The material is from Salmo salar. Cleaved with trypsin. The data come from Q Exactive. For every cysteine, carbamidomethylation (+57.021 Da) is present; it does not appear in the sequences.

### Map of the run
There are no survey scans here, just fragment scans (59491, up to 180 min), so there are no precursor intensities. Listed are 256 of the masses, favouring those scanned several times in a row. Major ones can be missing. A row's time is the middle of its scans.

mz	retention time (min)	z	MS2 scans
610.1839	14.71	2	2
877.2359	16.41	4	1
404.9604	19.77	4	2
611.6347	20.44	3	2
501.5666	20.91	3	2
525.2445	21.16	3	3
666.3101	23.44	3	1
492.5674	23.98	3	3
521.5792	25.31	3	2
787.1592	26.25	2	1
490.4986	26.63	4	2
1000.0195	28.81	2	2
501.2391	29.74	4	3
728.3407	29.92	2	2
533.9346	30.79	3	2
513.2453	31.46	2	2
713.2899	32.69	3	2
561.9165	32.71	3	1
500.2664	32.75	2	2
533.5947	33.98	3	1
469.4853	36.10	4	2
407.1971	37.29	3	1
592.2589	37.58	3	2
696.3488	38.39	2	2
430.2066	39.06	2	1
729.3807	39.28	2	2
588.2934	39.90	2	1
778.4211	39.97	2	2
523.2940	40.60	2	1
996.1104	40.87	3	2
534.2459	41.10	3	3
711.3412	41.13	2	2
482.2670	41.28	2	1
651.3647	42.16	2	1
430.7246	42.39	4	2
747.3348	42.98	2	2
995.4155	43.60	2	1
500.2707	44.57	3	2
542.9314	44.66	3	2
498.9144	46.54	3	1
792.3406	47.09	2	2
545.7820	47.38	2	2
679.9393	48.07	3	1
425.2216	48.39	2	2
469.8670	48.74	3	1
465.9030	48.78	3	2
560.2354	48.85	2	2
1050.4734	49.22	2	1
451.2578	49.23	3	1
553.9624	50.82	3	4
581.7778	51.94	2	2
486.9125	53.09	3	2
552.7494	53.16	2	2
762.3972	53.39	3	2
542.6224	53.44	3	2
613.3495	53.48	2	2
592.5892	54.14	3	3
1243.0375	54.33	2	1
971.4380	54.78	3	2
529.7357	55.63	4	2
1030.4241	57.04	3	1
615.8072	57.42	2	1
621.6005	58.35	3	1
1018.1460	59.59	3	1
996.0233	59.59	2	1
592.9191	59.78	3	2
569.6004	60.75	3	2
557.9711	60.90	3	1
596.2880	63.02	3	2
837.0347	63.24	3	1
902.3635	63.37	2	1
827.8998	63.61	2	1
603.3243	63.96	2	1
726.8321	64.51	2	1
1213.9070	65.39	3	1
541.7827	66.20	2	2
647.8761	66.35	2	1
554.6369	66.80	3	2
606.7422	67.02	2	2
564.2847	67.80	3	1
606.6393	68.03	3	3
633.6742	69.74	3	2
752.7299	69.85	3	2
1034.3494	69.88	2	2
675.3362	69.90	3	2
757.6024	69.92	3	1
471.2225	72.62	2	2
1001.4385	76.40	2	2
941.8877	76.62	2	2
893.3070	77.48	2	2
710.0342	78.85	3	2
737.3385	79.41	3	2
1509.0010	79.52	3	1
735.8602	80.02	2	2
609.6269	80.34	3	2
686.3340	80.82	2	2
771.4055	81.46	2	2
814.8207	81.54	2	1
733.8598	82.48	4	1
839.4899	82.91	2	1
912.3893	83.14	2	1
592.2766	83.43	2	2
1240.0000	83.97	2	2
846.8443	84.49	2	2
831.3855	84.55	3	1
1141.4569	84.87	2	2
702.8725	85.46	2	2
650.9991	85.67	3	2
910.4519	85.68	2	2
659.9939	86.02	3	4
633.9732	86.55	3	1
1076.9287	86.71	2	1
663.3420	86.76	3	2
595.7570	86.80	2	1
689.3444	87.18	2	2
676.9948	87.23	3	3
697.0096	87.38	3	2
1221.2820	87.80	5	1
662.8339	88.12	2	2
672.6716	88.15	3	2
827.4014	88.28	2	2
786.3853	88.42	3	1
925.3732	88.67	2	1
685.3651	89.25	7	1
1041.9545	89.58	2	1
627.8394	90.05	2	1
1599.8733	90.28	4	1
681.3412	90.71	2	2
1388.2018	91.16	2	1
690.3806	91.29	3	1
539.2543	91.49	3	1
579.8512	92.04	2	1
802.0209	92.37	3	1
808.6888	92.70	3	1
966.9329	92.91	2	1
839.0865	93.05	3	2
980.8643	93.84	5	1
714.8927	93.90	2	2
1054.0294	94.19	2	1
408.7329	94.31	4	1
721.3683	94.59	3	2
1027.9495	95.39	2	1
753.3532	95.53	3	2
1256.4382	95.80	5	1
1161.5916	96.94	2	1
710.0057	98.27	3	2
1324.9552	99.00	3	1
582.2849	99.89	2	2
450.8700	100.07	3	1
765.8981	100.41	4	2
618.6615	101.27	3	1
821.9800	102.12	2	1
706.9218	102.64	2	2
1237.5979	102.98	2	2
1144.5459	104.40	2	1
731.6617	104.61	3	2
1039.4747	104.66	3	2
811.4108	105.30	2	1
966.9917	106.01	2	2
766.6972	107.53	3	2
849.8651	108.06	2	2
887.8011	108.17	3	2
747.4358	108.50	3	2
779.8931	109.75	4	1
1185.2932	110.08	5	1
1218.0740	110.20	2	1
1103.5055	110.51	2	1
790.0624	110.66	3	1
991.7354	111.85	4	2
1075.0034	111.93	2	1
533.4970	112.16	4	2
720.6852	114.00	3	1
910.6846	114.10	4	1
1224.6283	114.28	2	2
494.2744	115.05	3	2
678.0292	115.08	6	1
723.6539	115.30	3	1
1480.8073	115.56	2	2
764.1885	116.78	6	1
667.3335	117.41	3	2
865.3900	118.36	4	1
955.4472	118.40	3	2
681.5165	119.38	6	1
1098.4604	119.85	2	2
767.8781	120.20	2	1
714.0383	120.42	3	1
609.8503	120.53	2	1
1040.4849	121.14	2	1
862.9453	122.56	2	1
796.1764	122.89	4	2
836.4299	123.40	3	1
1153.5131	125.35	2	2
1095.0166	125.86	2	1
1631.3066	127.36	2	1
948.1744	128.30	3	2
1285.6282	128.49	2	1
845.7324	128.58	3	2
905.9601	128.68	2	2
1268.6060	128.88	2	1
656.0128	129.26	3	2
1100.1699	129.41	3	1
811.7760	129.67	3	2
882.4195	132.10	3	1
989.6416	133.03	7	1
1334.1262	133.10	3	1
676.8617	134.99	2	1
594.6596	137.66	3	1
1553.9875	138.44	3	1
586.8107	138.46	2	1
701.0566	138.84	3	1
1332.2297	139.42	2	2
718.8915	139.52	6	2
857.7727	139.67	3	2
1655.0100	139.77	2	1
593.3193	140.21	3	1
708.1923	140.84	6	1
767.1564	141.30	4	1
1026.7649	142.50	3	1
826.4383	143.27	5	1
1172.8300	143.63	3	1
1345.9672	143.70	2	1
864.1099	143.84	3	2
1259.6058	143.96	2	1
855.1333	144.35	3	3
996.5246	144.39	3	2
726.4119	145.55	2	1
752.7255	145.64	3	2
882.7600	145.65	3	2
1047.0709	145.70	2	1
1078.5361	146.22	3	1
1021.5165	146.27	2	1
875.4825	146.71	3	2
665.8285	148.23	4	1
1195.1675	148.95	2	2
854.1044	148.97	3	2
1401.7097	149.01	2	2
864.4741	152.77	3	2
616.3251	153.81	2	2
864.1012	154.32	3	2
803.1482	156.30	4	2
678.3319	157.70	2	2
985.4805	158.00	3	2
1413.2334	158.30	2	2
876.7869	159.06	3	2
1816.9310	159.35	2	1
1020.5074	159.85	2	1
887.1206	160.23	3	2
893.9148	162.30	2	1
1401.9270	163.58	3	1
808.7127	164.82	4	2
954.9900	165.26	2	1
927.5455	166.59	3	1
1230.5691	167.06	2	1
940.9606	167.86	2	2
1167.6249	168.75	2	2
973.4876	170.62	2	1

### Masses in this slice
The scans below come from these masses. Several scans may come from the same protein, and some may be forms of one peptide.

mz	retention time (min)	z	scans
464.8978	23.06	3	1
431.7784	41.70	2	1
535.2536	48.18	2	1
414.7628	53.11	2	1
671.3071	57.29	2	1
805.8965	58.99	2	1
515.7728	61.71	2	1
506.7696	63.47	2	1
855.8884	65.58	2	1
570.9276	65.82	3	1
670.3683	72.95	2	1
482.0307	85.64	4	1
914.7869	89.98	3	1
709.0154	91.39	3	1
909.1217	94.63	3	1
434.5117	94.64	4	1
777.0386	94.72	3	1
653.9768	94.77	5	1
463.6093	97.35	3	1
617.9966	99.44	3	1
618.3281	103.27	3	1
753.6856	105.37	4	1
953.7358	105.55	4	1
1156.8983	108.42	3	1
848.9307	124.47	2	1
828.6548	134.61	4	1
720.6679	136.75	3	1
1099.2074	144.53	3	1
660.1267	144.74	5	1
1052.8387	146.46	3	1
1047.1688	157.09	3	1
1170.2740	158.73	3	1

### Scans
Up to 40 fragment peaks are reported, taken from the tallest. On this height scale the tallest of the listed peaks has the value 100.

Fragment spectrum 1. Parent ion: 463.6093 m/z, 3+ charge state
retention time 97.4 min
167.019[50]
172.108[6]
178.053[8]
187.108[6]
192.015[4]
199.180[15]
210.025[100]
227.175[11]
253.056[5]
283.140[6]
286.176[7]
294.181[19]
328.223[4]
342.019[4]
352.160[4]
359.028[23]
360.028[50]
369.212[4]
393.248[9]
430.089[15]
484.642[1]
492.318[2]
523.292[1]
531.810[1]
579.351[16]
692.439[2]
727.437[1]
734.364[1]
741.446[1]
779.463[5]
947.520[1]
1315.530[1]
Call: ILTPGQSLSVVFK
Confidence: high, 99%
Close rivals: none close
Ion assignments: 199.180 is a2+ | 227.175 is b2+ | 283.140 is int. PGQ | 286.176 is int. SVV | 294.181 is y2+ | 328.223 is b3+ | 369.212 is int. LTPG | 393.248 is y3+ | 492.318 is y4+ | 579.351 is y5+ | 692.439 is y6+ | 779.463 is y7+ | 947.520 is y9-NH3+

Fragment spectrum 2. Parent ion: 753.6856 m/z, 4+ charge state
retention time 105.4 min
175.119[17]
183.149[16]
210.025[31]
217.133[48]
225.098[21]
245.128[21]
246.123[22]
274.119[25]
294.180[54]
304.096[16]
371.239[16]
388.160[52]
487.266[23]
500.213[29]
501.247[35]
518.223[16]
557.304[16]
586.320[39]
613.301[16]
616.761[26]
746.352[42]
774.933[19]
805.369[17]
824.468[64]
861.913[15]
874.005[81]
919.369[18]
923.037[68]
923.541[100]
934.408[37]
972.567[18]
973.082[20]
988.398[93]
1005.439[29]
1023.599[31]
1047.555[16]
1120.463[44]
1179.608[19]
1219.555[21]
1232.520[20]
Call: SHYIPGVPLTVVVVVRLPNGSPAVGEPVR as its M+3 isotope
Confidence: medium, 80%
Close rivals: SHYIPGVPLTVVVVVRLPN[Deamidated]GSPAVGEPVR as its M+2 isotope - very low, 10%
The 1 Da shift has two readings: isotope or deamidation.
Ion assignments (top candidate): 175.119 is y1+ | 225.098 is b2+ | 371.239 is y3+ | 388.160 is b3+ | 501.247 is b4+ | 557.304 is y5+ | 824.468 is y8+ | 923.037 is y18++ | 923.541 is y18++ M+1 | 972.567 is y19++ | 1047.555 is b10-H2O+ | 1179.608 is y12+

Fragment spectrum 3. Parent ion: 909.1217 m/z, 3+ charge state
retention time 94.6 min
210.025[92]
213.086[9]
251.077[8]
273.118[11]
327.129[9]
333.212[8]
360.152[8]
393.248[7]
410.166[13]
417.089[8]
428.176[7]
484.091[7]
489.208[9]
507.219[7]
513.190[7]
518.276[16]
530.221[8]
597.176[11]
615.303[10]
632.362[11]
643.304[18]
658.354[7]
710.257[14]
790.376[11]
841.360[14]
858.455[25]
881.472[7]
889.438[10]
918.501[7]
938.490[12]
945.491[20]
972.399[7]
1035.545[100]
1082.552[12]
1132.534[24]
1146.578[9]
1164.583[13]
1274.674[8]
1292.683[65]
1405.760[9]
Call: SGQSFMIDGKLPDNTVPGSSSNIFVK
Confidence: fairly high, 90%
Close rivals: none close
Ion assignments: 273.118 is b3+ | 327.129 is int. PDN | 360.152 is b4+ | 393.248 is y3+ | 428.176 is int. PDNT | 489.208 is b5-H2O+ | 507.219 is b5+ | 518.276 is y10++ | 530.221 is int. PGSSSN | 881.472 is y8+ | 938.490 is y9+ | 1035.545 is y10+

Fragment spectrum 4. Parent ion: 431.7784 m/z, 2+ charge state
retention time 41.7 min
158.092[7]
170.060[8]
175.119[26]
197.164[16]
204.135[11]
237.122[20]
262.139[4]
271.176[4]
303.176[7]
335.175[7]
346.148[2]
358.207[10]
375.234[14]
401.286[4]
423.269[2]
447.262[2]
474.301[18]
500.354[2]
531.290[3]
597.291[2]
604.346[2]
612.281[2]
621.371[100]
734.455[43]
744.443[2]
Call: KIFVSLR
Confidence: high, 99%
Close rivals: none close
Ion assignments: 158.092 is y1-NH3+ | 175.119 is y1+ | 271.176 is y2-NH3+ | 358.207 is y3-NH3+ | 375.234 is y3+ | 423.269 is prec-NH3++ | 447.262 is int. IFVS | 474.301 is y4+ | 604.346 is y5-NH3+ | 621.371 is y5+ | 734.455 is y6+

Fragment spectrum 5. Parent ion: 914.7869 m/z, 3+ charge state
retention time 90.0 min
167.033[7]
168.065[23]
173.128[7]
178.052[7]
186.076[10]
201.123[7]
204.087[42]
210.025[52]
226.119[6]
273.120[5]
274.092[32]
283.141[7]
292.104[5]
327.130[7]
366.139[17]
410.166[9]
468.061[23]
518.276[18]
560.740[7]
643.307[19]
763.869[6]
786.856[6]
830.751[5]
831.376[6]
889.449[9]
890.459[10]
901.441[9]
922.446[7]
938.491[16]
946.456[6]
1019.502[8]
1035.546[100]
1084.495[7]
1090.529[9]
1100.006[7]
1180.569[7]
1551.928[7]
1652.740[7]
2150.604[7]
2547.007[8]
Call: SGQSFM[Oxidation]IDGKLPDNTVPGSSSNIFVK as its M+1 isotope
Confidence: low, 55%
Close rivals: none close
Ion assignments: 273.120 is b3+ | 327.130 is int. PDN | 518.276 is y10++ | 938.491 is y9+ | 1035.546 is y10+ | 1180.569 is b11+

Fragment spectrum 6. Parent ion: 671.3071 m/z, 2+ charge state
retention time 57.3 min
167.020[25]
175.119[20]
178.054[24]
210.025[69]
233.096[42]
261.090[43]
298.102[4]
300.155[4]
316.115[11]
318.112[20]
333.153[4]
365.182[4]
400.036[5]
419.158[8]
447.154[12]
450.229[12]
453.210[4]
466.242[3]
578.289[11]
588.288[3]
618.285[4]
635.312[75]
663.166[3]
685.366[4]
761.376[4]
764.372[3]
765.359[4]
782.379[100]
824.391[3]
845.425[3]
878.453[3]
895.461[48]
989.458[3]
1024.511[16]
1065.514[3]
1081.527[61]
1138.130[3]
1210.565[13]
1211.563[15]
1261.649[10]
Call: MEGELFGQSTSR
Confidence: high, 99%
Close rivals: none close
Ion assignments: 175.119 is y1+ | 233.096 is a2+ | 261.090 is b2+ | 298.102 is int. EGE-H2O | 300.155 is int. GEL | 316.115 is int. EGE | 318.112 is b3+ | 333.153 is int. FGQ | 419.158 is a4+ | 447.154 is b4+ | 450.229 is y4+ | 578.289 is y5+ | 618.285 is y6-NH3+ | 635.312 is y6+ | 764.372 is y7-H2O+ | 765.359 is y7-NH3+ | 782.379 is y7+ | 895.461 is y8+ | 1024.511 is y9+ | 1081.527 is y10+ | 1210.565 is y11+ | 1211.563 is y11+ M+1

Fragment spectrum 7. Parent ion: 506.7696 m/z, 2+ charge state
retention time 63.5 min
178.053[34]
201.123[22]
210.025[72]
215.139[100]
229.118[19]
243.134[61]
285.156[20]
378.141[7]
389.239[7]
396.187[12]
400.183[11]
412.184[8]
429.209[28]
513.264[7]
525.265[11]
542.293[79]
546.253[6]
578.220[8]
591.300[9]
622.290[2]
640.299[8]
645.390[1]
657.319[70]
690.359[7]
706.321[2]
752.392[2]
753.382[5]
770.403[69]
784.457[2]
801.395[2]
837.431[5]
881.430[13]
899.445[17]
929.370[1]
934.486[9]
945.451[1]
Call: LEIDLN[Ammonia-loss]GQK
Confidence: low, 40%
Close rivals: LEIDLNGQ[Ammonia-loss]K - very low, 30%
The site of the modification is ambiguous.
Ion assignments (top candidate): 201.123 is int. ID-CO | 215.139 is a2+ | 229.118 is int. ID | 243.134 is b2+ | 396.187 is int. LN[Ammonia-loss]GQ | 412.184 is y4-NH3+ | 429.209 is y4+ | 525.265 is y5-NH3+ | 542.293 is y5+ | 640.299 is y6-NH3+ | 657.319 is y6+ | 752.392 is y7-H2O+ | 753.382 is y7-NH3+ | 770.403 is y7+ | 881.430 is y8-H2O+ | 899.445 is y8+

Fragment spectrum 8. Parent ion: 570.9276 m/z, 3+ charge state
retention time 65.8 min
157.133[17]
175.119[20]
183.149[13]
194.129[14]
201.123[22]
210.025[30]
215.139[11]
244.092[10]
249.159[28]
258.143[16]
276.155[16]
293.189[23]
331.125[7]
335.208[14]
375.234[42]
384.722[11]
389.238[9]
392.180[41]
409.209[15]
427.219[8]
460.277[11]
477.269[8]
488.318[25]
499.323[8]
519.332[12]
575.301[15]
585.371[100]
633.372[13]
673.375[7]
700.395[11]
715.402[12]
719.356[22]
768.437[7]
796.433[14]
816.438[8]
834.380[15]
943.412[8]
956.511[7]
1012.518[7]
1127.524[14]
Call: LYDIENEDGSDAIEK
Confidence: high, 99%
Close rivals: none close
Ion assignments: 249.159 is a2+ | 258.143 is y2-H2O+ | 276.155 is y2+ | 331.125 is int. GSDA | 389.238 is y3+ | 392.180 is b3+ | 460.277 is y4+ | 575.301 is y5+ | 719.356 is y7+ | 834.380 is y8+

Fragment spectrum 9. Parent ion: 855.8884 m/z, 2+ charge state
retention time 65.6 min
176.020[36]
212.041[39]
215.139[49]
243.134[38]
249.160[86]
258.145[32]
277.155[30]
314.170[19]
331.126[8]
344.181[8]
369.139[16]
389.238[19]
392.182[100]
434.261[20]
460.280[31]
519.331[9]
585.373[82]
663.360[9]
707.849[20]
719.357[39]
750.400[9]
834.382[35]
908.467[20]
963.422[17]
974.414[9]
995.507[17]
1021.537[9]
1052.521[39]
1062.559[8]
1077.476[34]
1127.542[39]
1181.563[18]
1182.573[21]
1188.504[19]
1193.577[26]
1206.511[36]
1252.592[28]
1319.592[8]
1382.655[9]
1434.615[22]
Same neutral mass as scan 8, in a different charge state and at about the same time. Recurring here: that scan's b3+, y3+, y4+, y7+ and y8+.
Call: LYDIENEDGSDAIEK
Confidence: high, 99%
Close rivals: none close
Ion assignments: 243.134 is int. IE | 249.160 is a2+ | 258.145 is y2-H2O+ | 277.155 is b2+ | 314.170 is int. AIE | 331.126 is int. GSDA | 389.238 is y3+ | 392.182 is b3+ | 460.280 is y4+ | 719.357 is y7+ | 834.382 is y8+ | 963.422 is y9+ | 974.414 is b8-H2O+ | 1077.476 is y10+ | 1188.504 is y11-H2O+ | 1206.511 is y11+ | 1319.592 is y12+ | 1434.615 is y13+
Probable co-eluting peptide: LTLEAEGSSASSAATVSK [z=2] - 215.139 is b2+ | 434.261 is y4+ | 750.400 is y8+ | 908.467 is y10+ | 1052.521 is y12+ | 1181.563 is y13+ | 1252.592 is y14+

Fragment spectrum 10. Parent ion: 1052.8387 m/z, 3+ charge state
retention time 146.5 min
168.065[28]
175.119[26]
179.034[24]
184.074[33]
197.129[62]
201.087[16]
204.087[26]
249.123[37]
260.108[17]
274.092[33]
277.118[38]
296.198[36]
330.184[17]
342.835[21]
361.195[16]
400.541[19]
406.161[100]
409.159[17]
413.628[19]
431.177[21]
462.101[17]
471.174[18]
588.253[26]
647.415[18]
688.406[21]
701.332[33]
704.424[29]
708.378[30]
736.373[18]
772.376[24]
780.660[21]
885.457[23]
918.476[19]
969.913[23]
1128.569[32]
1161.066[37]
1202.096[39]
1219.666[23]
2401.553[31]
Call: FEEMSIVPVVYNYWDQAAQIALHM[Oxidation]ER as its M+1 isotope
Confidence: low, 40%
Close rivals: FEEMSIVPVVYN[Deamidated]YWDQAAQIALHM[Oxidation]ER - very low, 30%; FEEMSIVPVVYNYWDQAAQ[Deamidated]IALHM[Oxidation]ER - very low, 10%; FEEMSIVPVVYNYWDQ[Deamidated]AAQIALHM[Oxidation]ER - very low, 5%
The 1 Da shift has two readings: isotope or deamidation.
Ion assignments (top candidate): 175.119 is y1+ | 249.123 is a2+ | 277.118 is b2+ | 296.198 is int. VPV | 406.161 is b3+ | 588.253 is y4+ | 701.332 is y5+ | 708.378 is y6-CH4SO+ | 772.376 is y6+ | 885.457 is y7+

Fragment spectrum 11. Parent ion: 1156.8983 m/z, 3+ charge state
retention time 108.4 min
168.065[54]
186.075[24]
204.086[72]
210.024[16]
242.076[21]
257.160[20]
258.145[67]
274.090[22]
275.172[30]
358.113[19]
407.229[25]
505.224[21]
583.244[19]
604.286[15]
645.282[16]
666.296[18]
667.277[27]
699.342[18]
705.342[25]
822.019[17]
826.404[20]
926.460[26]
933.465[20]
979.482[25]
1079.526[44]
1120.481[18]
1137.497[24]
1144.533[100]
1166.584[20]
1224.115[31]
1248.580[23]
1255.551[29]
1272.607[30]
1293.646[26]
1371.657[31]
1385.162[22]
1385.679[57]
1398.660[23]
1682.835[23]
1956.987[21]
Call: TNQQGAVWHDFN[Deamidated]LPNLDRDITVEVTVDDQK
Confidence: low, 40%
Close rivals: TNQQGAVWHDFNLPN[Deamidated]LDRDITVEVTVDDQK - very low, 35%; TNQQGAVWHDFNLPNLDRDITVEVTVDDQK as its M+1 isotope - very low, 5%
Ion assignments (top candidate): 257.160 is y2-H2O+ | 258.145 is y2-NH3+ | 275.172 is y2+ | 505.224 is y4+ | 583.244 is b6-NH3+ | 604.286 is y5+ | 699.342 is b7+ | 705.342 is y6+ | 933.465 is y8+ | 1120.481 is b10-NH3+ | 1137.497 is b10+ | 1166.584 is y20++ | 1224.115 is y21++ | 1385.679 is y23++ | 1956.987 is y17+

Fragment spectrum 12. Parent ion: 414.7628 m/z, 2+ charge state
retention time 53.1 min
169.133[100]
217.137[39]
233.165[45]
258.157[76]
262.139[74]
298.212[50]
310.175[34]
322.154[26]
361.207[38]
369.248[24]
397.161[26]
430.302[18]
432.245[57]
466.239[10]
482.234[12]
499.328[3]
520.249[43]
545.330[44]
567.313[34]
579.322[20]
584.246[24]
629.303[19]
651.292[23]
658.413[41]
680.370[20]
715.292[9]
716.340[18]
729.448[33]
Call: VALLAVDK
Confidence: high, 99%
Close rivals: none close
Ion assignments: 262.139 is y2+ | 298.212 is int. ALL | 361.207 is y3+ | 369.248 is int. ALLA | 432.245 is y4+ | 545.330 is y5+ | 658.413 is y6+ | 729.448 is y7+

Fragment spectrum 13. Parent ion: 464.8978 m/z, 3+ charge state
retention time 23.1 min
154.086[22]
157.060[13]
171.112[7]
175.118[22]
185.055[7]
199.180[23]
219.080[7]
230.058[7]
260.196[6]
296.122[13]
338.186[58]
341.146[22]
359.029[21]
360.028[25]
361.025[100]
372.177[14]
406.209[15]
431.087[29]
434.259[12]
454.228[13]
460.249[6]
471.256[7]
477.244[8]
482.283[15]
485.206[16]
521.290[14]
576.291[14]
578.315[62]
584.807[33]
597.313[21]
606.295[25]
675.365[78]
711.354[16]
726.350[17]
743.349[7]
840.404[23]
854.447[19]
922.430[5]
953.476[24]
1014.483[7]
Call: NDKLCSPGSSSIK
Confidence: high, 99%
Close rivals: none close
Ion assignments: 260.196 is y2+ | 338.186 is y7++ | 341.146 is b3-NH3+ | 434.259 is y4+ | 454.228 is b4-NH3+ | 471.256 is b4+ | 521.290 is y5+ | 578.315 is y6+ | 675.365 is y7+ | 922.430 is y9+

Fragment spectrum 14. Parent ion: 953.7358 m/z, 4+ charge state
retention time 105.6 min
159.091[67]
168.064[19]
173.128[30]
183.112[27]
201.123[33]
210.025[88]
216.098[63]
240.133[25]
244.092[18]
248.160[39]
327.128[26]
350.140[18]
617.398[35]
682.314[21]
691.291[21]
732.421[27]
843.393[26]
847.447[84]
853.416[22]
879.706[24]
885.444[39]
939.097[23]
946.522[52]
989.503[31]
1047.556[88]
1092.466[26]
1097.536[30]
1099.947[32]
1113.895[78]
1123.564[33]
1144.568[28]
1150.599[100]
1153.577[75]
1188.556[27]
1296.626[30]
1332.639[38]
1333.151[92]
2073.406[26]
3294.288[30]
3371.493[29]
Call: TNQQGAVWHDFNLPNLDRDITVEVTVDDQKITK as its M+2 isotope
Confidence: low, 50%
Close rivals: TNQQGAVWHDFNLPN[Deamidated]LDRDITVEVTVDDQKITK as its M+1 isotope - very low, 35%
The 1 Da shift has two readings: isotope or deamidation.
Ion assignments (top candidate): 159.091 is imm(W) | 216.098 is b2+ | 248.160 is y2+ | 327.128 is b3-NH3+ | 617.398 is y5+ | 682.314 is b7-NH3+ | 691.291 is b12-NH3++ | 732.421 is y6+ | 847.447 is y7+ | 946.522 is y8+ | 1047.556 is y9+ | 1332.639 is b23++ | 1333.151 is b23++ M+1

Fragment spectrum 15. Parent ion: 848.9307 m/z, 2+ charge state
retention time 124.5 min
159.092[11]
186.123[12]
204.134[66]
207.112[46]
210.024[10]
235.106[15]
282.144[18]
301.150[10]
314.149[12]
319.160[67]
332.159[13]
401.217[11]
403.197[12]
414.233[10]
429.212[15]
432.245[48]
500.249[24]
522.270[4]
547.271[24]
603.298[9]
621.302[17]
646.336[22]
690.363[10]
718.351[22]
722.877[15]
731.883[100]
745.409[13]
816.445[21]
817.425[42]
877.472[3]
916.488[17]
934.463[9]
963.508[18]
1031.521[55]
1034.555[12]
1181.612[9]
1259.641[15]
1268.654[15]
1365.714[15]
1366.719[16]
Call: SFPPSFAFAVVDIN[Deamidated]GK
Confidence: high, 99%
Close rivals: none close
Ion assignments: 186.123 is y2-H2O+ | 204.134 is y2+ | 207.112 is a2+ | 235.106 is b2+ | 282.144 is int. PPS | 301.150 is y3-H2O+ | 314.149 is b3-H2O+ | 319.160 is y3+ | 332.159 is b3+ | 401.217 is a4+ | 403.197 is int. PSFA | 414.233 is y4-H2O+ | 429.212 is b4+ | 432.245 is y4+ | 500.249 is int. PPSFA | 547.271 is y5+ | 621.302 is int. PSFAFA | 646.336 is y6+ | 722.877 is y14-H2O++ | 731.883 is y14++ | 745.409 is y7+ | 816.445 is y8+ | 963.508 is y9+ | 1034.555 is y10+ | 1181.612 is y11+ | 1268.654 is y12+ | 1365.714 is y13+ | 1366.719 is y13+ M+1

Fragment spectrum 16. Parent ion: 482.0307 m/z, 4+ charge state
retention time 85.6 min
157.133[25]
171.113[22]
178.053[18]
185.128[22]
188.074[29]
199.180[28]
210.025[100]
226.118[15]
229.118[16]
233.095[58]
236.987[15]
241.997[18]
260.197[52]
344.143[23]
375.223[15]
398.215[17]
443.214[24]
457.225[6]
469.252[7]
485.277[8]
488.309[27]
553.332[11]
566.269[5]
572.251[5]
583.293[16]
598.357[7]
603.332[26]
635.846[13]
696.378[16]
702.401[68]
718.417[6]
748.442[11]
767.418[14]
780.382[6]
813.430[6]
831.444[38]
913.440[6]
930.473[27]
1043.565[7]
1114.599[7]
Call: VALLAVDKAIYALNAHNK as its M+1 isotope
Confidence: high, 99%
Close rivals: none close
Ion assignments: 171.113 is b2+ | 398.215 is y3+ | 457.225 is y8-NH3++ | 469.252 is y4+ | 566.269 is y5-NH3+ | 583.293 is y5+ | 696.378 is y6+ | 767.418 is y7+ | 930.473 is y8+ | 1043.565 is y9+ | 1114.599 is y10+

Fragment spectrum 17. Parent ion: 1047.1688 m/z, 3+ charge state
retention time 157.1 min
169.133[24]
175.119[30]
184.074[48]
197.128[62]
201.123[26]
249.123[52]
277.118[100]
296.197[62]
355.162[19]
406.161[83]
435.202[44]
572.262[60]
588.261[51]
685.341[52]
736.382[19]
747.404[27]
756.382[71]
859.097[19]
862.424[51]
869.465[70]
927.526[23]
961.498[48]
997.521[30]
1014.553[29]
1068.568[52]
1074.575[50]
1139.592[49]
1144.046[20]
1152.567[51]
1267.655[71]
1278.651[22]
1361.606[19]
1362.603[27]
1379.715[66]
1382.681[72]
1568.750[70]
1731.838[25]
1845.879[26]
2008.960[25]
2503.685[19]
Call: FEEMSIVPVVYNYWDQAAQIALHMER
Confidence: high, 99%
Close rivals: none close
Ion assignments: 169.133 is int. VP-CO | 175.119 is y1+ | 197.128 is int. VP | 201.123 is int. SI | 249.123 is a2+ | 277.118 is b2+ | 296.197 is int. VPV | 406.161 is b3+ | 435.202 is y3+ | 572.262 is y4+ | 685.341 is y5+ | 756.382 is y6+ | 869.465 is y7+ | 997.521 is y8+ | 1068.568 is y9+ | 1139.592 is y10+ | 1144.046 is y19-NH3++ | 1152.567 is y19++ | 1267.655 is y11+ | 1382.681 is y12+ | 1568.750 is y13+ | 1731.838 is y14+ | 1845.879 is y15+

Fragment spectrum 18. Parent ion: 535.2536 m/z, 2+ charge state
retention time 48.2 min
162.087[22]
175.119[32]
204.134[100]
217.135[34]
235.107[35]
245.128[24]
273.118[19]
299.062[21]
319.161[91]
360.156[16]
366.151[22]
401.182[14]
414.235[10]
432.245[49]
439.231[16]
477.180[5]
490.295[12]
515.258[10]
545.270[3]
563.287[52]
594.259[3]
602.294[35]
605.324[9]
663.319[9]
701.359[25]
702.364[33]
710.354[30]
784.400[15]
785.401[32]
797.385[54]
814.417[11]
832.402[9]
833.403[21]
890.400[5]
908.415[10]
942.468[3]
Call: SGQSFMIDGK
Confidence: high, 99%
Close rivals: none close
Ion assignments: 204.134 is y2+ | 235.107 is int. SF | 273.118 is b3+ | 319.161 is y3+ | 360.156 is int. MID | 366.151 is int. SFM | 414.235 is y4-H2O+ | 432.245 is y4+ | 545.270 is y5-H2O+ | 563.287 is y5+ | 710.354 is y6+ | 797.385 is y7+ | 908.415 is y8-NH3+
Probable co-eluting peptide: SM[Oxidation]MVYYTR [z=2] - 175.119 is y1+ | 439.231 is y3+ | 602.294 is y4+ | 701.359 is y5+ | 832.402 is y6+

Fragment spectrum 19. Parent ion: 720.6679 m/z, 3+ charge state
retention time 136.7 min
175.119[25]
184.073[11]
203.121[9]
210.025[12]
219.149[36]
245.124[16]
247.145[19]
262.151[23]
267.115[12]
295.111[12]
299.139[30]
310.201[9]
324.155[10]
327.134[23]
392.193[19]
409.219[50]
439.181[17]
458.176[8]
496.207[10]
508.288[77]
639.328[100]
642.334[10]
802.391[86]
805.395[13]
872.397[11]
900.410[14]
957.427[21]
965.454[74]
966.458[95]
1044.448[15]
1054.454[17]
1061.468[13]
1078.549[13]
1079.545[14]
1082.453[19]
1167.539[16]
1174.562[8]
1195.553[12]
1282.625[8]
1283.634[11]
Call: VFNGPPEDGFIYYMVFSR with a sodium ion in place of a proton (+21.982 Da) (unlocalised)
Confidence: fairly high, 90%
Close rivals: none close
Ion assignments: 175.119 is y1+ | 219.149 is a2+ | 245.124 is y2-NH3+ | 247.145 is b2+ | 262.151 is y2+ | 267.115 is int. YM-CO | 295.111 is int. YM | 299.139 is int. YY-CO | 327.134 is int. YY | 392.193 is y3-NH3+ | 409.219 is y3+ | 458.176 is int. YYM | 508.288 is y4+ | 639.328 is y5+ | 802.391 is y6+ | 900.410 is y15++ | 957.427 is y16++ | 965.454 is y7+ | 1054.454 is a10+ | 1082.453 is b10+ | 1282.625 is y10+ | 1283.634 is y10+ M+1

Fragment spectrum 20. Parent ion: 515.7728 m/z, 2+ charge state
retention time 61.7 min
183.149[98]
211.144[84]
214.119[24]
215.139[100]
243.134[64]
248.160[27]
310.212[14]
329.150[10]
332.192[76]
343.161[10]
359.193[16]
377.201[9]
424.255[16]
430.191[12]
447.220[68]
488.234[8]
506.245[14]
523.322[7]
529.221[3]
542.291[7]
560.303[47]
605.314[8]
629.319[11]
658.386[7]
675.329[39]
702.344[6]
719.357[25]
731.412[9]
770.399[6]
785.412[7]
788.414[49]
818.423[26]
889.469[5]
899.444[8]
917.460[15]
Call: LEIDLN[Deamidated]GQK
Confidence: high, 98%
Close rivals: none close
Ion assignments: 215.139 is a2+ | 243.134 is b2+ | 332.192 is y3+ | 430.191 is y4-NH3+ | 447.220 is y4+ | 560.303 is y5+ | 675.329 is y6+ | 770.399 is y7-H2O+ | 788.414 is y7+ | 899.444 is y8-H2O+ | 917.460 is y8+

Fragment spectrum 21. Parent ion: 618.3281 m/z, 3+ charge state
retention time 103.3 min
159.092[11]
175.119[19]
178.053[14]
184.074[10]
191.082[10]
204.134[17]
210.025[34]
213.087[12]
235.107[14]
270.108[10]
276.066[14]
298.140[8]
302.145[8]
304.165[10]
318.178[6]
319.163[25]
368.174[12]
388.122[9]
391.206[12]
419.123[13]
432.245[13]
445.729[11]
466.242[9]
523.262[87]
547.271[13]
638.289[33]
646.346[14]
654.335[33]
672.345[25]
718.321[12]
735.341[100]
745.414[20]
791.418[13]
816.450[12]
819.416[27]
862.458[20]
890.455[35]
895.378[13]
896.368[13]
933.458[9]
Against scan 15, this peptide measures about 156.12 Da heavier. The peaks in common include that scan's y2+, y3+, y4+, y5+, y6+, y7+ and y8+.
Call: RSFPPSFAFAVVDIN[Deamidated]GK
Confidence: fairly high, 95%
Close rivals: none close
Ion assignments: 204.134 is y2+ | 319.163 is y3+ | 391.206 is b3+ | 432.245 is y4+ | 445.729 is b8++ | 547.271 is y5+ | 646.346 is y6+ | 654.335 is b6-H2O+ | 672.345 is b6+ | 745.414 is y7+ | 791.418 is a7+ | 816.450 is y8+ | 819.416 is b7+ | 862.458 is a8+ | 890.455 is b8+

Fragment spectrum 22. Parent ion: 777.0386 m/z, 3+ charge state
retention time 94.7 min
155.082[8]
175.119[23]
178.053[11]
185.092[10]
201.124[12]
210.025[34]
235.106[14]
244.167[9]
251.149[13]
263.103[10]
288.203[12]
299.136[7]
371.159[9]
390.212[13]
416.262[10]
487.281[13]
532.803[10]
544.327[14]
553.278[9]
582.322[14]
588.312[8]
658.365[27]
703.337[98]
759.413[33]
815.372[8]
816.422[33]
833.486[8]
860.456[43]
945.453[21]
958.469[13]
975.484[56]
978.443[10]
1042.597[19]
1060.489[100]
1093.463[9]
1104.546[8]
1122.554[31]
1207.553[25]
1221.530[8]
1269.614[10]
Call: RTASATDIEDFFDTTNQQIR
Confidence: high, 99%
Close rivals: none close
Ion assignments: 175.119 is y1+ | 235.106 is int. DF-CO | 263.103 is int. DF | 288.203 is y2+ | 416.262 is y3+ | 544.327 is y4+ | 588.312 is b6+ | 658.365 is y5+ | 703.337 is b7+ | 759.413 is y6+ | 816.422 is b8+ | 860.456 is y7+ | 945.453 is b9+ | 958.469 is y8-NH3+ | 975.484 is y8+ | 1060.489 is b10+ | 1104.546 is y9-H2O+ | 1122.554 is y9+ | 1207.553 is b11+ | 1269.614 is y10+

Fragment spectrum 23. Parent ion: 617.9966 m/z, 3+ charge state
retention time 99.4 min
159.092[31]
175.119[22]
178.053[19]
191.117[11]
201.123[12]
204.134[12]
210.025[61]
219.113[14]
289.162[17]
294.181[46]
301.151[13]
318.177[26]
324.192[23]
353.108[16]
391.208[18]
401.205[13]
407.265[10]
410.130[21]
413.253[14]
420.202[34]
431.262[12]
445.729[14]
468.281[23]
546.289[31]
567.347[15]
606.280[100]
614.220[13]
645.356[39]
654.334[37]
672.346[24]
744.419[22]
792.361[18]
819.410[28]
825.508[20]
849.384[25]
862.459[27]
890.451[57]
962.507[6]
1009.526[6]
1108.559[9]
Against scan 21, this peptide measures about 0.99 Da lighter. Shared peaks include that scan's b3+, b6+, b7+, b8+, b8++ and y2+. Shifted by that mass: that scan's y3+ to 318.177, y4+ to 431.262, y5+ to 546.289, y6+ to 645.356, y7+ to 744.419.
Call: RSFPPSFAFAVVDINGK
Confidence: high, 99%
Close rivals: none close
Ion assignments: 204.134 is y2+ | 301.151 is y3-NH3+ | 318.177 is y3+ | 391.208 is b3+ | 401.205 is b7-H2O++ | 413.253 is y4-H2O+ | 431.262 is y4+ | 445.729 is b8++ | 546.289 is y5+ | 645.356 is y6+ | 654.334 is b6-H2O+ | 672.346 is b6+ | 744.419 is y7+ | 819.410 is b7+ | 862.459 is a8+ | 890.451 is b8+ | 1108.559 is b10+

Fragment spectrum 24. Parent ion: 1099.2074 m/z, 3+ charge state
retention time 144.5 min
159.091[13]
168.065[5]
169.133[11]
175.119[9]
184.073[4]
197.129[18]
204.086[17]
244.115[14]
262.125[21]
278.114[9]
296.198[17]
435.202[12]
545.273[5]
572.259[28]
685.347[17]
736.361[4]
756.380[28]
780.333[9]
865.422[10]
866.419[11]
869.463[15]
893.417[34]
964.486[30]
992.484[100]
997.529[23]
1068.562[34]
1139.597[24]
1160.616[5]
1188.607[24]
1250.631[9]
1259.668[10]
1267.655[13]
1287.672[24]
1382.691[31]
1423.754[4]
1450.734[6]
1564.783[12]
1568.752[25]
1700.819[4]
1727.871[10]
Against scan 17, this peptide measures about 156.12 Da heavier. Recurring here: that scan's y6+, y7+, y8+, y9+, y10+, y11+, y12+ and y13+.
Call: RFEEMSIVPVVYNYWDQAAQIALHMER
Confidence: high, 99%
Close rivals: none close
Ion assignments: 159.091 is imm(W) | 169.133 is int. VP-CO | 175.119 is y1+ | 197.129 is int. VP | 278.114 is int. YN | 296.198 is int. VPV | 435.202 is y3+ | 545.273 is b9++ | 572.259 is y4+ | 685.347 is y5+ | 736.361 is int. PVVYNY | 756.380 is y6+ | 780.333 is b6+ | 865.422 is a7+ | 866.419 is y14++ | 869.463 is y7+ | 893.417 is b7+ | 964.486 is a8+ | 992.484 is b8+ | 997.529 is y8+ | 1068.562 is y9+ | 1139.597 is y10+ | 1160.616 is a10+ | 1188.607 is b10+ | 1250.631 is y11-NH3+ | 1267.655 is y11+ | 1287.672 is b11+ | 1382.691 is y12+ | 1450.734 is b12+ | 1564.783 is b13+ | 1568.752 is y13+

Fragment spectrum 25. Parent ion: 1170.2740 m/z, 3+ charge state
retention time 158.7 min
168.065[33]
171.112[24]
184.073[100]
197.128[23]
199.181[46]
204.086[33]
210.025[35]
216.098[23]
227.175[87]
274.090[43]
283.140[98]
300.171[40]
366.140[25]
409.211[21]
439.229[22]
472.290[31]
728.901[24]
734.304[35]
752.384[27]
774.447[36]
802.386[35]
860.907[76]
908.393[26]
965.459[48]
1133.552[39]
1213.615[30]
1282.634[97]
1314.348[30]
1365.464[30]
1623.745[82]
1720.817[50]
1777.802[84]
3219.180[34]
Call: ILTPGQSLSVVFKVFNGPPEDGFIYYMVFSR as its M+1 isotope
Confidence: fairly high, 85%
Close rivals: none close
Ion assignments: 199.181 is a2+ | 216.098 is int. QS | 227.175 is b2+ | 283.140 is int. PGQ | 802.386 is y6+ | 860.907 is y14++ | 965.459 is y7+ | 1133.552 is y19++ | 1282.634 is y10+ | 1623.745 is y13+ | 1720.817 is y14+ | 1777.802 is y15+

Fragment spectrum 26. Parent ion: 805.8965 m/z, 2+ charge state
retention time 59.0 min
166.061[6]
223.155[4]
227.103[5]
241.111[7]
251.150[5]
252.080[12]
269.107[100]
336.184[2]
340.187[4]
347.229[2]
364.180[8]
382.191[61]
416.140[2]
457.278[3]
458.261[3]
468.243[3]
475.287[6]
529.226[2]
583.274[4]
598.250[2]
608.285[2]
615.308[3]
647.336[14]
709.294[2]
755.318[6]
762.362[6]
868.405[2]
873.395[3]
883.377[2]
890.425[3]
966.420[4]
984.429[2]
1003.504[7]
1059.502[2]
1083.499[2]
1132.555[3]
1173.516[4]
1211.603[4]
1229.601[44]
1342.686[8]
Call: MHLPELQDGDQTVK
Confidence: high, 99%
Close rivals: none close
Ion assignments: 223.155 is int. HL-CO | 227.103 is int. PE | 241.111 is a2+ | 251.150 is int. HL | 269.107 is b2+ | 340.187 is int. LPE | 347.229 is y3+ | 364.180 is b3-H2O+ | 382.191 is b3+ | 416.140 is int. QDGD | 457.278 is y4-H2O+ | 458.261 is y4-NH3+ | 468.243 is int. PELQ | 475.287 is y4+ | 583.274 is int. PELQD | 608.285 is b5+ | 615.308 is y11++ | 647.336 is y6+ | 762.362 is y7+ | 873.395 is y8-NH3+ | 890.425 is y8+ | 1003.504 is y9+ | 1132.555 is y10+ | 1229.601 is y11+ | 1342.686 is y12+

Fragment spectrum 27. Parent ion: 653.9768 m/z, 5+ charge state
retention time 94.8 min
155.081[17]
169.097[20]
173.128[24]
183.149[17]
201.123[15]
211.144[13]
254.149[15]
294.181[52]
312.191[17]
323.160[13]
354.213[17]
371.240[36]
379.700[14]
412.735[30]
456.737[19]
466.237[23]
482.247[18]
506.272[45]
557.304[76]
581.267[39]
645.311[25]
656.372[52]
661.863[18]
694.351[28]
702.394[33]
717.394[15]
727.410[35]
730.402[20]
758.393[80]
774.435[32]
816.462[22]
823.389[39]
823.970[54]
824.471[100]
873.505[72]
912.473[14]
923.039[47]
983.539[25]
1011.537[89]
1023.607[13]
Call: TRSHYIPGVPLTVVVVVRLPNGSPAVGEPVR
Confidence: high, 99%
Close rivals: none close
Ion assignments: 155.081 is int. PG | 169.097 is int. PA | 173.128 is int. TV-CO | 183.149 is int. IP-CO | 201.123 is int. TV | 211.144 is int. IP | 254.149 is int. PGV | 294.181 is int. PLT-H2O | 312.191 is int. PLT | 323.160 is b5++ | 354.213 is y3-NH3+ | 371.240 is y3+ | 379.700 is b6++ | 412.735 is y8++ | 456.737 is b8++ | 482.247 is b4+ | 506.272 is b9++ | 557.304 is y5+ | 645.311 is b5+ | 656.372 is y6+ | 661.863 is b12++ | 702.394 is b13-H2O++ | 727.410 is y7+ | 730.402 is a6+ | 758.393 is b6+ | 774.435 is y15++ | 823.970 is y16++ | 824.471 is y16++ M+1 | 873.505 is y17++ | 912.473 is b8+ | 923.039 is y18++ | 983.539 is a9+ | 1011.537 is b9+
Probable co-eluting peptide: AKEQFLVYCEIDSFGR [z=3] - 581.267 is y5+ | 694.351 is y6+ | 717.394 is b6+ | 816.462 is b7+ | 823.389 is y7+

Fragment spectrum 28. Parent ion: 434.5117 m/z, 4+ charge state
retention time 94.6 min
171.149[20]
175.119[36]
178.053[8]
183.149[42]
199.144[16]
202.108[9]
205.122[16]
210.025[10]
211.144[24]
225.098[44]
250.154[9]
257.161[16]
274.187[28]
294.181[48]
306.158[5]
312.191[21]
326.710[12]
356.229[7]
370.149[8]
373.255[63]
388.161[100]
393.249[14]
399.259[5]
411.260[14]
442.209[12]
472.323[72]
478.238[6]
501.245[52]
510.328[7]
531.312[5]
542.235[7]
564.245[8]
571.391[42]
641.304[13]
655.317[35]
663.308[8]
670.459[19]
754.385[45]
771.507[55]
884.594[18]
Call: SHYIPGVPLTVVVVVR
Confidence: high, 99%
Close rivals: none close
Ion assignments: 171.149 is int. VV-CO | 175.119 is y1+ | 183.149 is int. IP-CO | 199.144 is int. VV | 211.144 is int. IP | 225.098 is b2+ | 257.161 is y2-NH3+ | 274.187 is y2+ | 294.181 is int. PLT-H2O | 312.191 is int. PLT | 356.229 is y3-NH3+ | 370.149 is b3-H2O+ | 373.255 is y3+ | 388.161 is b3+ | 399.259 is int. TVVV | 411.260 is int. VPLT | 472.323 is y4+ | 501.245 is b4+ | 510.328 is int. PLTVV | 571.391 is y5+ | 655.317 is b6+ | 670.459 is y6+ | 754.385 is b7+ | 771.507 is y7+ | 884.594 is y8+

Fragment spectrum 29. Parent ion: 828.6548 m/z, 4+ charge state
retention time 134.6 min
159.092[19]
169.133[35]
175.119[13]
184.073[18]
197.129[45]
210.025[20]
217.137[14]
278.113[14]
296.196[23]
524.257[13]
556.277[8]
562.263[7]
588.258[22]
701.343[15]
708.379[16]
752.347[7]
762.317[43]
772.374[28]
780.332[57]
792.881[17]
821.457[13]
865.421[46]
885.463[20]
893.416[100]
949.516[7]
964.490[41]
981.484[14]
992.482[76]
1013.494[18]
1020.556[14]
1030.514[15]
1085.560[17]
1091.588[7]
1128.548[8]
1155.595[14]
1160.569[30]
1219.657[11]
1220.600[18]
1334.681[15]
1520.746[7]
Relative to scan 24, the neutral mass is about 15.99 Da heavier. Shared peaks include scan 24's b6+, b7+, b8+ and y1+. Moved by the same mass: that scan's y4+ to 588.258, y5+ to 701.343, y6+ to 772.374, y7+ to 885.463, y10+ to 1155.595.
Call: RFEEMSIVPVVYNYWDQAAQIALHM[Oxidation]ER
Confidence: fairly high, 90%
Close rivals: none close
Ion assignments: 159.092 is imm(W) | 169.133 is int. VP-CO | 175.119 is y1+ | 197.129 is int. VP | 278.113 is int. YN | 296.196 is int. VPV | 524.257 is y4-CH4SO+ | 562.263 is b4+ | 588.258 is y4+ | 701.343 is y5+ | 708.379 is y6-CH4SO+ | 762.317 is b6-H2O+ | 772.374 is y6+ | 780.332 is b6+ | 792.881 is y13++ | 865.421 is y14-H2O++ | 885.463 is y7+ | 893.416 is b7+ | 949.516 is y8-CH4SO+ | 964.490 is a8+ | 992.482 is b8+ | 1020.556 is y9-CH4SO+ | 1155.595 is y10+ | 1160.569 is y19++ | 1219.657 is y11-CH4SO+ | 1334.681 is y12-CH4SO+

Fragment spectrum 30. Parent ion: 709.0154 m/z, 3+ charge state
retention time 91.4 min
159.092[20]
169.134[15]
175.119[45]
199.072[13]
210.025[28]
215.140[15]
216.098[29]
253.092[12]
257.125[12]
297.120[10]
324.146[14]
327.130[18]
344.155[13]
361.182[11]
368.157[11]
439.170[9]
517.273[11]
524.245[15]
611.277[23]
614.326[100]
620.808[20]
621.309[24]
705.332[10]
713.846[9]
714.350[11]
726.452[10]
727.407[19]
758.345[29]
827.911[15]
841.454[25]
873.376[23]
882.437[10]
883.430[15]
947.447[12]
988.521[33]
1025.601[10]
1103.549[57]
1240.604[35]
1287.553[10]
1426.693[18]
Call: TNQQGAVWHDFNLPNLDR
Confidence: high, 99%
Close rivals: none close
Ion assignments: 159.092 is imm(W) | 175.119 is y1+ | 199.072 is b2-NH3+ | 216.098 is b2+ | 253.092 is int. HD | 257.125 is int. QQ | 324.146 is int. WH | 327.130 is b3-NH3+ | 344.155 is b3+ | 439.170 is int. WHD | 517.273 is y4+ | 614.326 is y5+ | 620.808 is y10++ | 621.309 is y10++ M+1 | 705.332 is y11-NH3++ | 713.846 is y11++ | 714.350 is y11++ M+1 | 727.407 is y6+ | 841.454 is y7+ | 882.437 is y15-H2O++ | 988.521 is y8+ | 1103.549 is y9+ | 1240.604 is y10+ | 1426.693 is y11+

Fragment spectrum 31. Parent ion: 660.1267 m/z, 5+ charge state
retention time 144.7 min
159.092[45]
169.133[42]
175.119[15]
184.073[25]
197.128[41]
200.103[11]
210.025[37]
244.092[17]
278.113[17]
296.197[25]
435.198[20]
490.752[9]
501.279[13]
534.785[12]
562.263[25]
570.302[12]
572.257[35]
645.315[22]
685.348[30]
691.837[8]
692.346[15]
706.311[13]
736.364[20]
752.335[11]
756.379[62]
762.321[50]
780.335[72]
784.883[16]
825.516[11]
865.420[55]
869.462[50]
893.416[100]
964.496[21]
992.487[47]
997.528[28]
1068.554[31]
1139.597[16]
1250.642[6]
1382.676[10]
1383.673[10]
Call: RFEEMSIVPVVYNYWDQAAQIALHMER as its M+1 isotope
Confidence: fairly high, 95%
Close rivals: none close
Ion assignments: 159.092 is imm(W) | 169.133 is int. VP-CO | 175.119 is y1+ | 197.128 is int. VP | 200.103 is int. QA | 244.092 is int. DQ | 278.113 is int. YN | 296.197 is int. VPV | 435.198 is y3+ | 490.752 is y8-NH3++ | 534.785 is y9++ | 562.263 is b4+ | 570.302 is y10++ | 572.257 is y4+ | 685.348 is y5+ | 691.837 is y12++ | 736.364 is y18+++ | 752.335 is a6+ | 756.379 is y6+ | 762.321 is b6-H2O+ | 780.335 is b6+ | 784.883 is y13++ | 865.420 is a7+ | 869.462 is y7+ | 893.416 is b7+ | 964.496 is a8+ | 992.487 is b8+ | 997.528 is y8+ | 1068.554 is y9+ | 1139.597 is y10+ | 1250.642 is y11-NH3+ | 1382.676 is y12+ | 1383.673 is y12+ M+1

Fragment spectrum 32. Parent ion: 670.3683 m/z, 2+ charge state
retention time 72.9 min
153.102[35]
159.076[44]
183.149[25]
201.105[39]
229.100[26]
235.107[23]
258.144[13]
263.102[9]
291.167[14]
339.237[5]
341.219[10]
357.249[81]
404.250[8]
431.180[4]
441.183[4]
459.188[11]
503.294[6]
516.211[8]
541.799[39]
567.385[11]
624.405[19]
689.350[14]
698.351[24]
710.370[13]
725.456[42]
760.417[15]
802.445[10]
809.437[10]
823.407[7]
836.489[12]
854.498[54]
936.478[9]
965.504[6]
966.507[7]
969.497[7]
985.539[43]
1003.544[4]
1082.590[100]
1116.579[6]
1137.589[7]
Call: SAVPMETGPIPIK
Confidence: high, 99%
Close rivals: none close
Ion assignments: 159.076 is b2+ | 201.105 is int. PM-CO | 229.100 is int. PM | 258.144 is b3+ | 339.237 is y3-H2O+ | 357.249 is y3+ | 459.188 is int. PMET | 516.211 is int. PMETG | 541.799 is y10++ | 567.385 is y5+ | 624.405 is y6+ | 725.456 is y7+ | 836.489 is y8-H2O+ | 854.498 is y8+ | 985.539 is y9+ | 1082.590 is y10+

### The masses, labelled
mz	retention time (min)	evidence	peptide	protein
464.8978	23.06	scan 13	NDKLCSPGSSSIK	Complement C4 (A0ABM3EVL7)
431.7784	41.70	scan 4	KIFVSLR	Complement C4 (A0ABM3EVL7)
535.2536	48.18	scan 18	SGQSFMIDGK	Complement C4 (A0ABM3EVL7)
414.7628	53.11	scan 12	VALLAVDK	Complement C4 (A0ABM3EVL7)
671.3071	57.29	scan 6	MEGELFGQSTSR	Complement C4 (A0ABM3EVL7)
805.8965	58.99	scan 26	MHLPELQDGDQTVK	Complement C4 (A0ABM3EVL7)
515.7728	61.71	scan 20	LEIDLN[Deamidated]GQK	Complement C4 (A0ABM3EVL7)
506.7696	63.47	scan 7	LEIDLN[Ammonia-loss]GQK (only a guess)	Complement C4 (A0ABM3EVL7), if the peptide is right
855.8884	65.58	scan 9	LYDIENEDGSDAIEK	Complement C4 (A0ABM3EVL7)
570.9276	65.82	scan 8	LYDIENEDGSDAIEK	Complement C4 (A0ABM3EVL7)
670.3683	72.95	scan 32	SAVPMETGPIPIK	Complement C4 (A0ABM3EVL7)
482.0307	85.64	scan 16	VALLAVDKAIYALNAHNK as its M+1 isotope	Complement C4 (A0ABM3EVL7)
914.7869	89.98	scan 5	SGQSFM[Oxidation]IDGKLPDNTVPGSSSNIFVK as its M+1 isotope (uncertain)	Complement C4 (A0ABM3EVL7), if the peptide is right
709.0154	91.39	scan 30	TNQQGAVWHDFNLPNLDR	Complement C4 (A0ABM3EVL7)
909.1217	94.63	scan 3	SGQSFMIDGKLPDNTVPGSSSNIFVK	Complement C4 (A0ABM3EVL7)
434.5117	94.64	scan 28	SHYIPGVPLTVVVVVR	Complement C4 (A0ABM3EVL7)
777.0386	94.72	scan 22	RTASATDIEDFFDTTNQQIR	Complement C4 (A0ABM3EVL7)
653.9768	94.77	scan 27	TRSHYIPGVPLTVVVVVRLPNGSPAVGEPVR	Complement C4 (A0ABM3EVL7)
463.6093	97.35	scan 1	ILTPGQSLSVVFK	Complement C4 (A0ABM3EVL7)
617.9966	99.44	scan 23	RSFPPSFAFAVVDINGK	Complement C4 (A0ABM3EVL7)
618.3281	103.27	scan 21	RSFPPSFAFAVVDIN[Deamidated]GK	Complement C4 (A0ABM3EVL7)
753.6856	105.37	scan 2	SHYIPGVPLTVVVVVRLPNGSPAVGEPVR as its M+3 isotope (uncertain)	Complement C4 (A0ABM3EVL7)
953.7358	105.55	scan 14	TNQQGAVWHDFNLPNLDRDITVEVTVDDQKITK as its M+2 isotope (uncertain)	Complement C4 (A0ABM3EVL7)
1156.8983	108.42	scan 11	TNQQGAVWHDFN[Deamidated]LPNLDRDITVEVTVDDQK (only a guess)	Complement C4 (A0ABM3EVL7), if the peptide is right
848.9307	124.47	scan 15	SFPPSFAFAVVDIN[Deamidated]GK	Complement C4 (A0ABM3EVL7)
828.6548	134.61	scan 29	RFEEMSIVPVVYNYWDQAAQIALHM[Oxidation]ER	Complement C4 (A0ABM3EVL7)
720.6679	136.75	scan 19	VFNGPPEDGFIYYMVFSR, carrying a sodium ion in place of a proton (+21.982 Da) at an undetermined site	Complement C4 (A0ABM3EVL7)
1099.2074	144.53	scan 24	RFEEMSIVPVVYNYWDQAAQIALHMER	Complement C4 (A0ABM3EVL7)
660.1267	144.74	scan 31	RFEEMSIVPVVYNYWDQAAQIALHMER as its M+1 isotope	Complement C4 (A0ABM3EVL7)
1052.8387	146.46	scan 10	FEEMSIVPVVYNYWDQAAQIALHM[Oxidation]ER as its M+1 isotope (uncertain)	Complement C4 (A0ABM3EVL7)
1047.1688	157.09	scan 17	FEEMSIVPVVYNYWDQAAQIALHMER	Complement C4 (A0ABM3EVL7)
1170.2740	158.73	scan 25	ILTPGQSLSVVFKVFNGPPEDGFIYYMVFSR as its M+1 isotope	Complement C4 (A0ABM3EVL7)

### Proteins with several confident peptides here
- Scans 1, 2, 3, 4, 6, 8, 9, 10, 12, 13, 14, 15, 16, 17, 18, 19, 20, 21, 22, 23, 24, 25, 26, 27, 28, 29, 30, 31 and 32: 24 peptides of Complement C4 (LOC106573398, A0ABM3EVL7). These scans cover residues 367-444, 465-495, 570-578, 581-598, 741-777, 817-823, 830-869, 887-899, 902-916 and 944-981 of its 1724 residues. Scans 5, 7 and 11 may belong here too.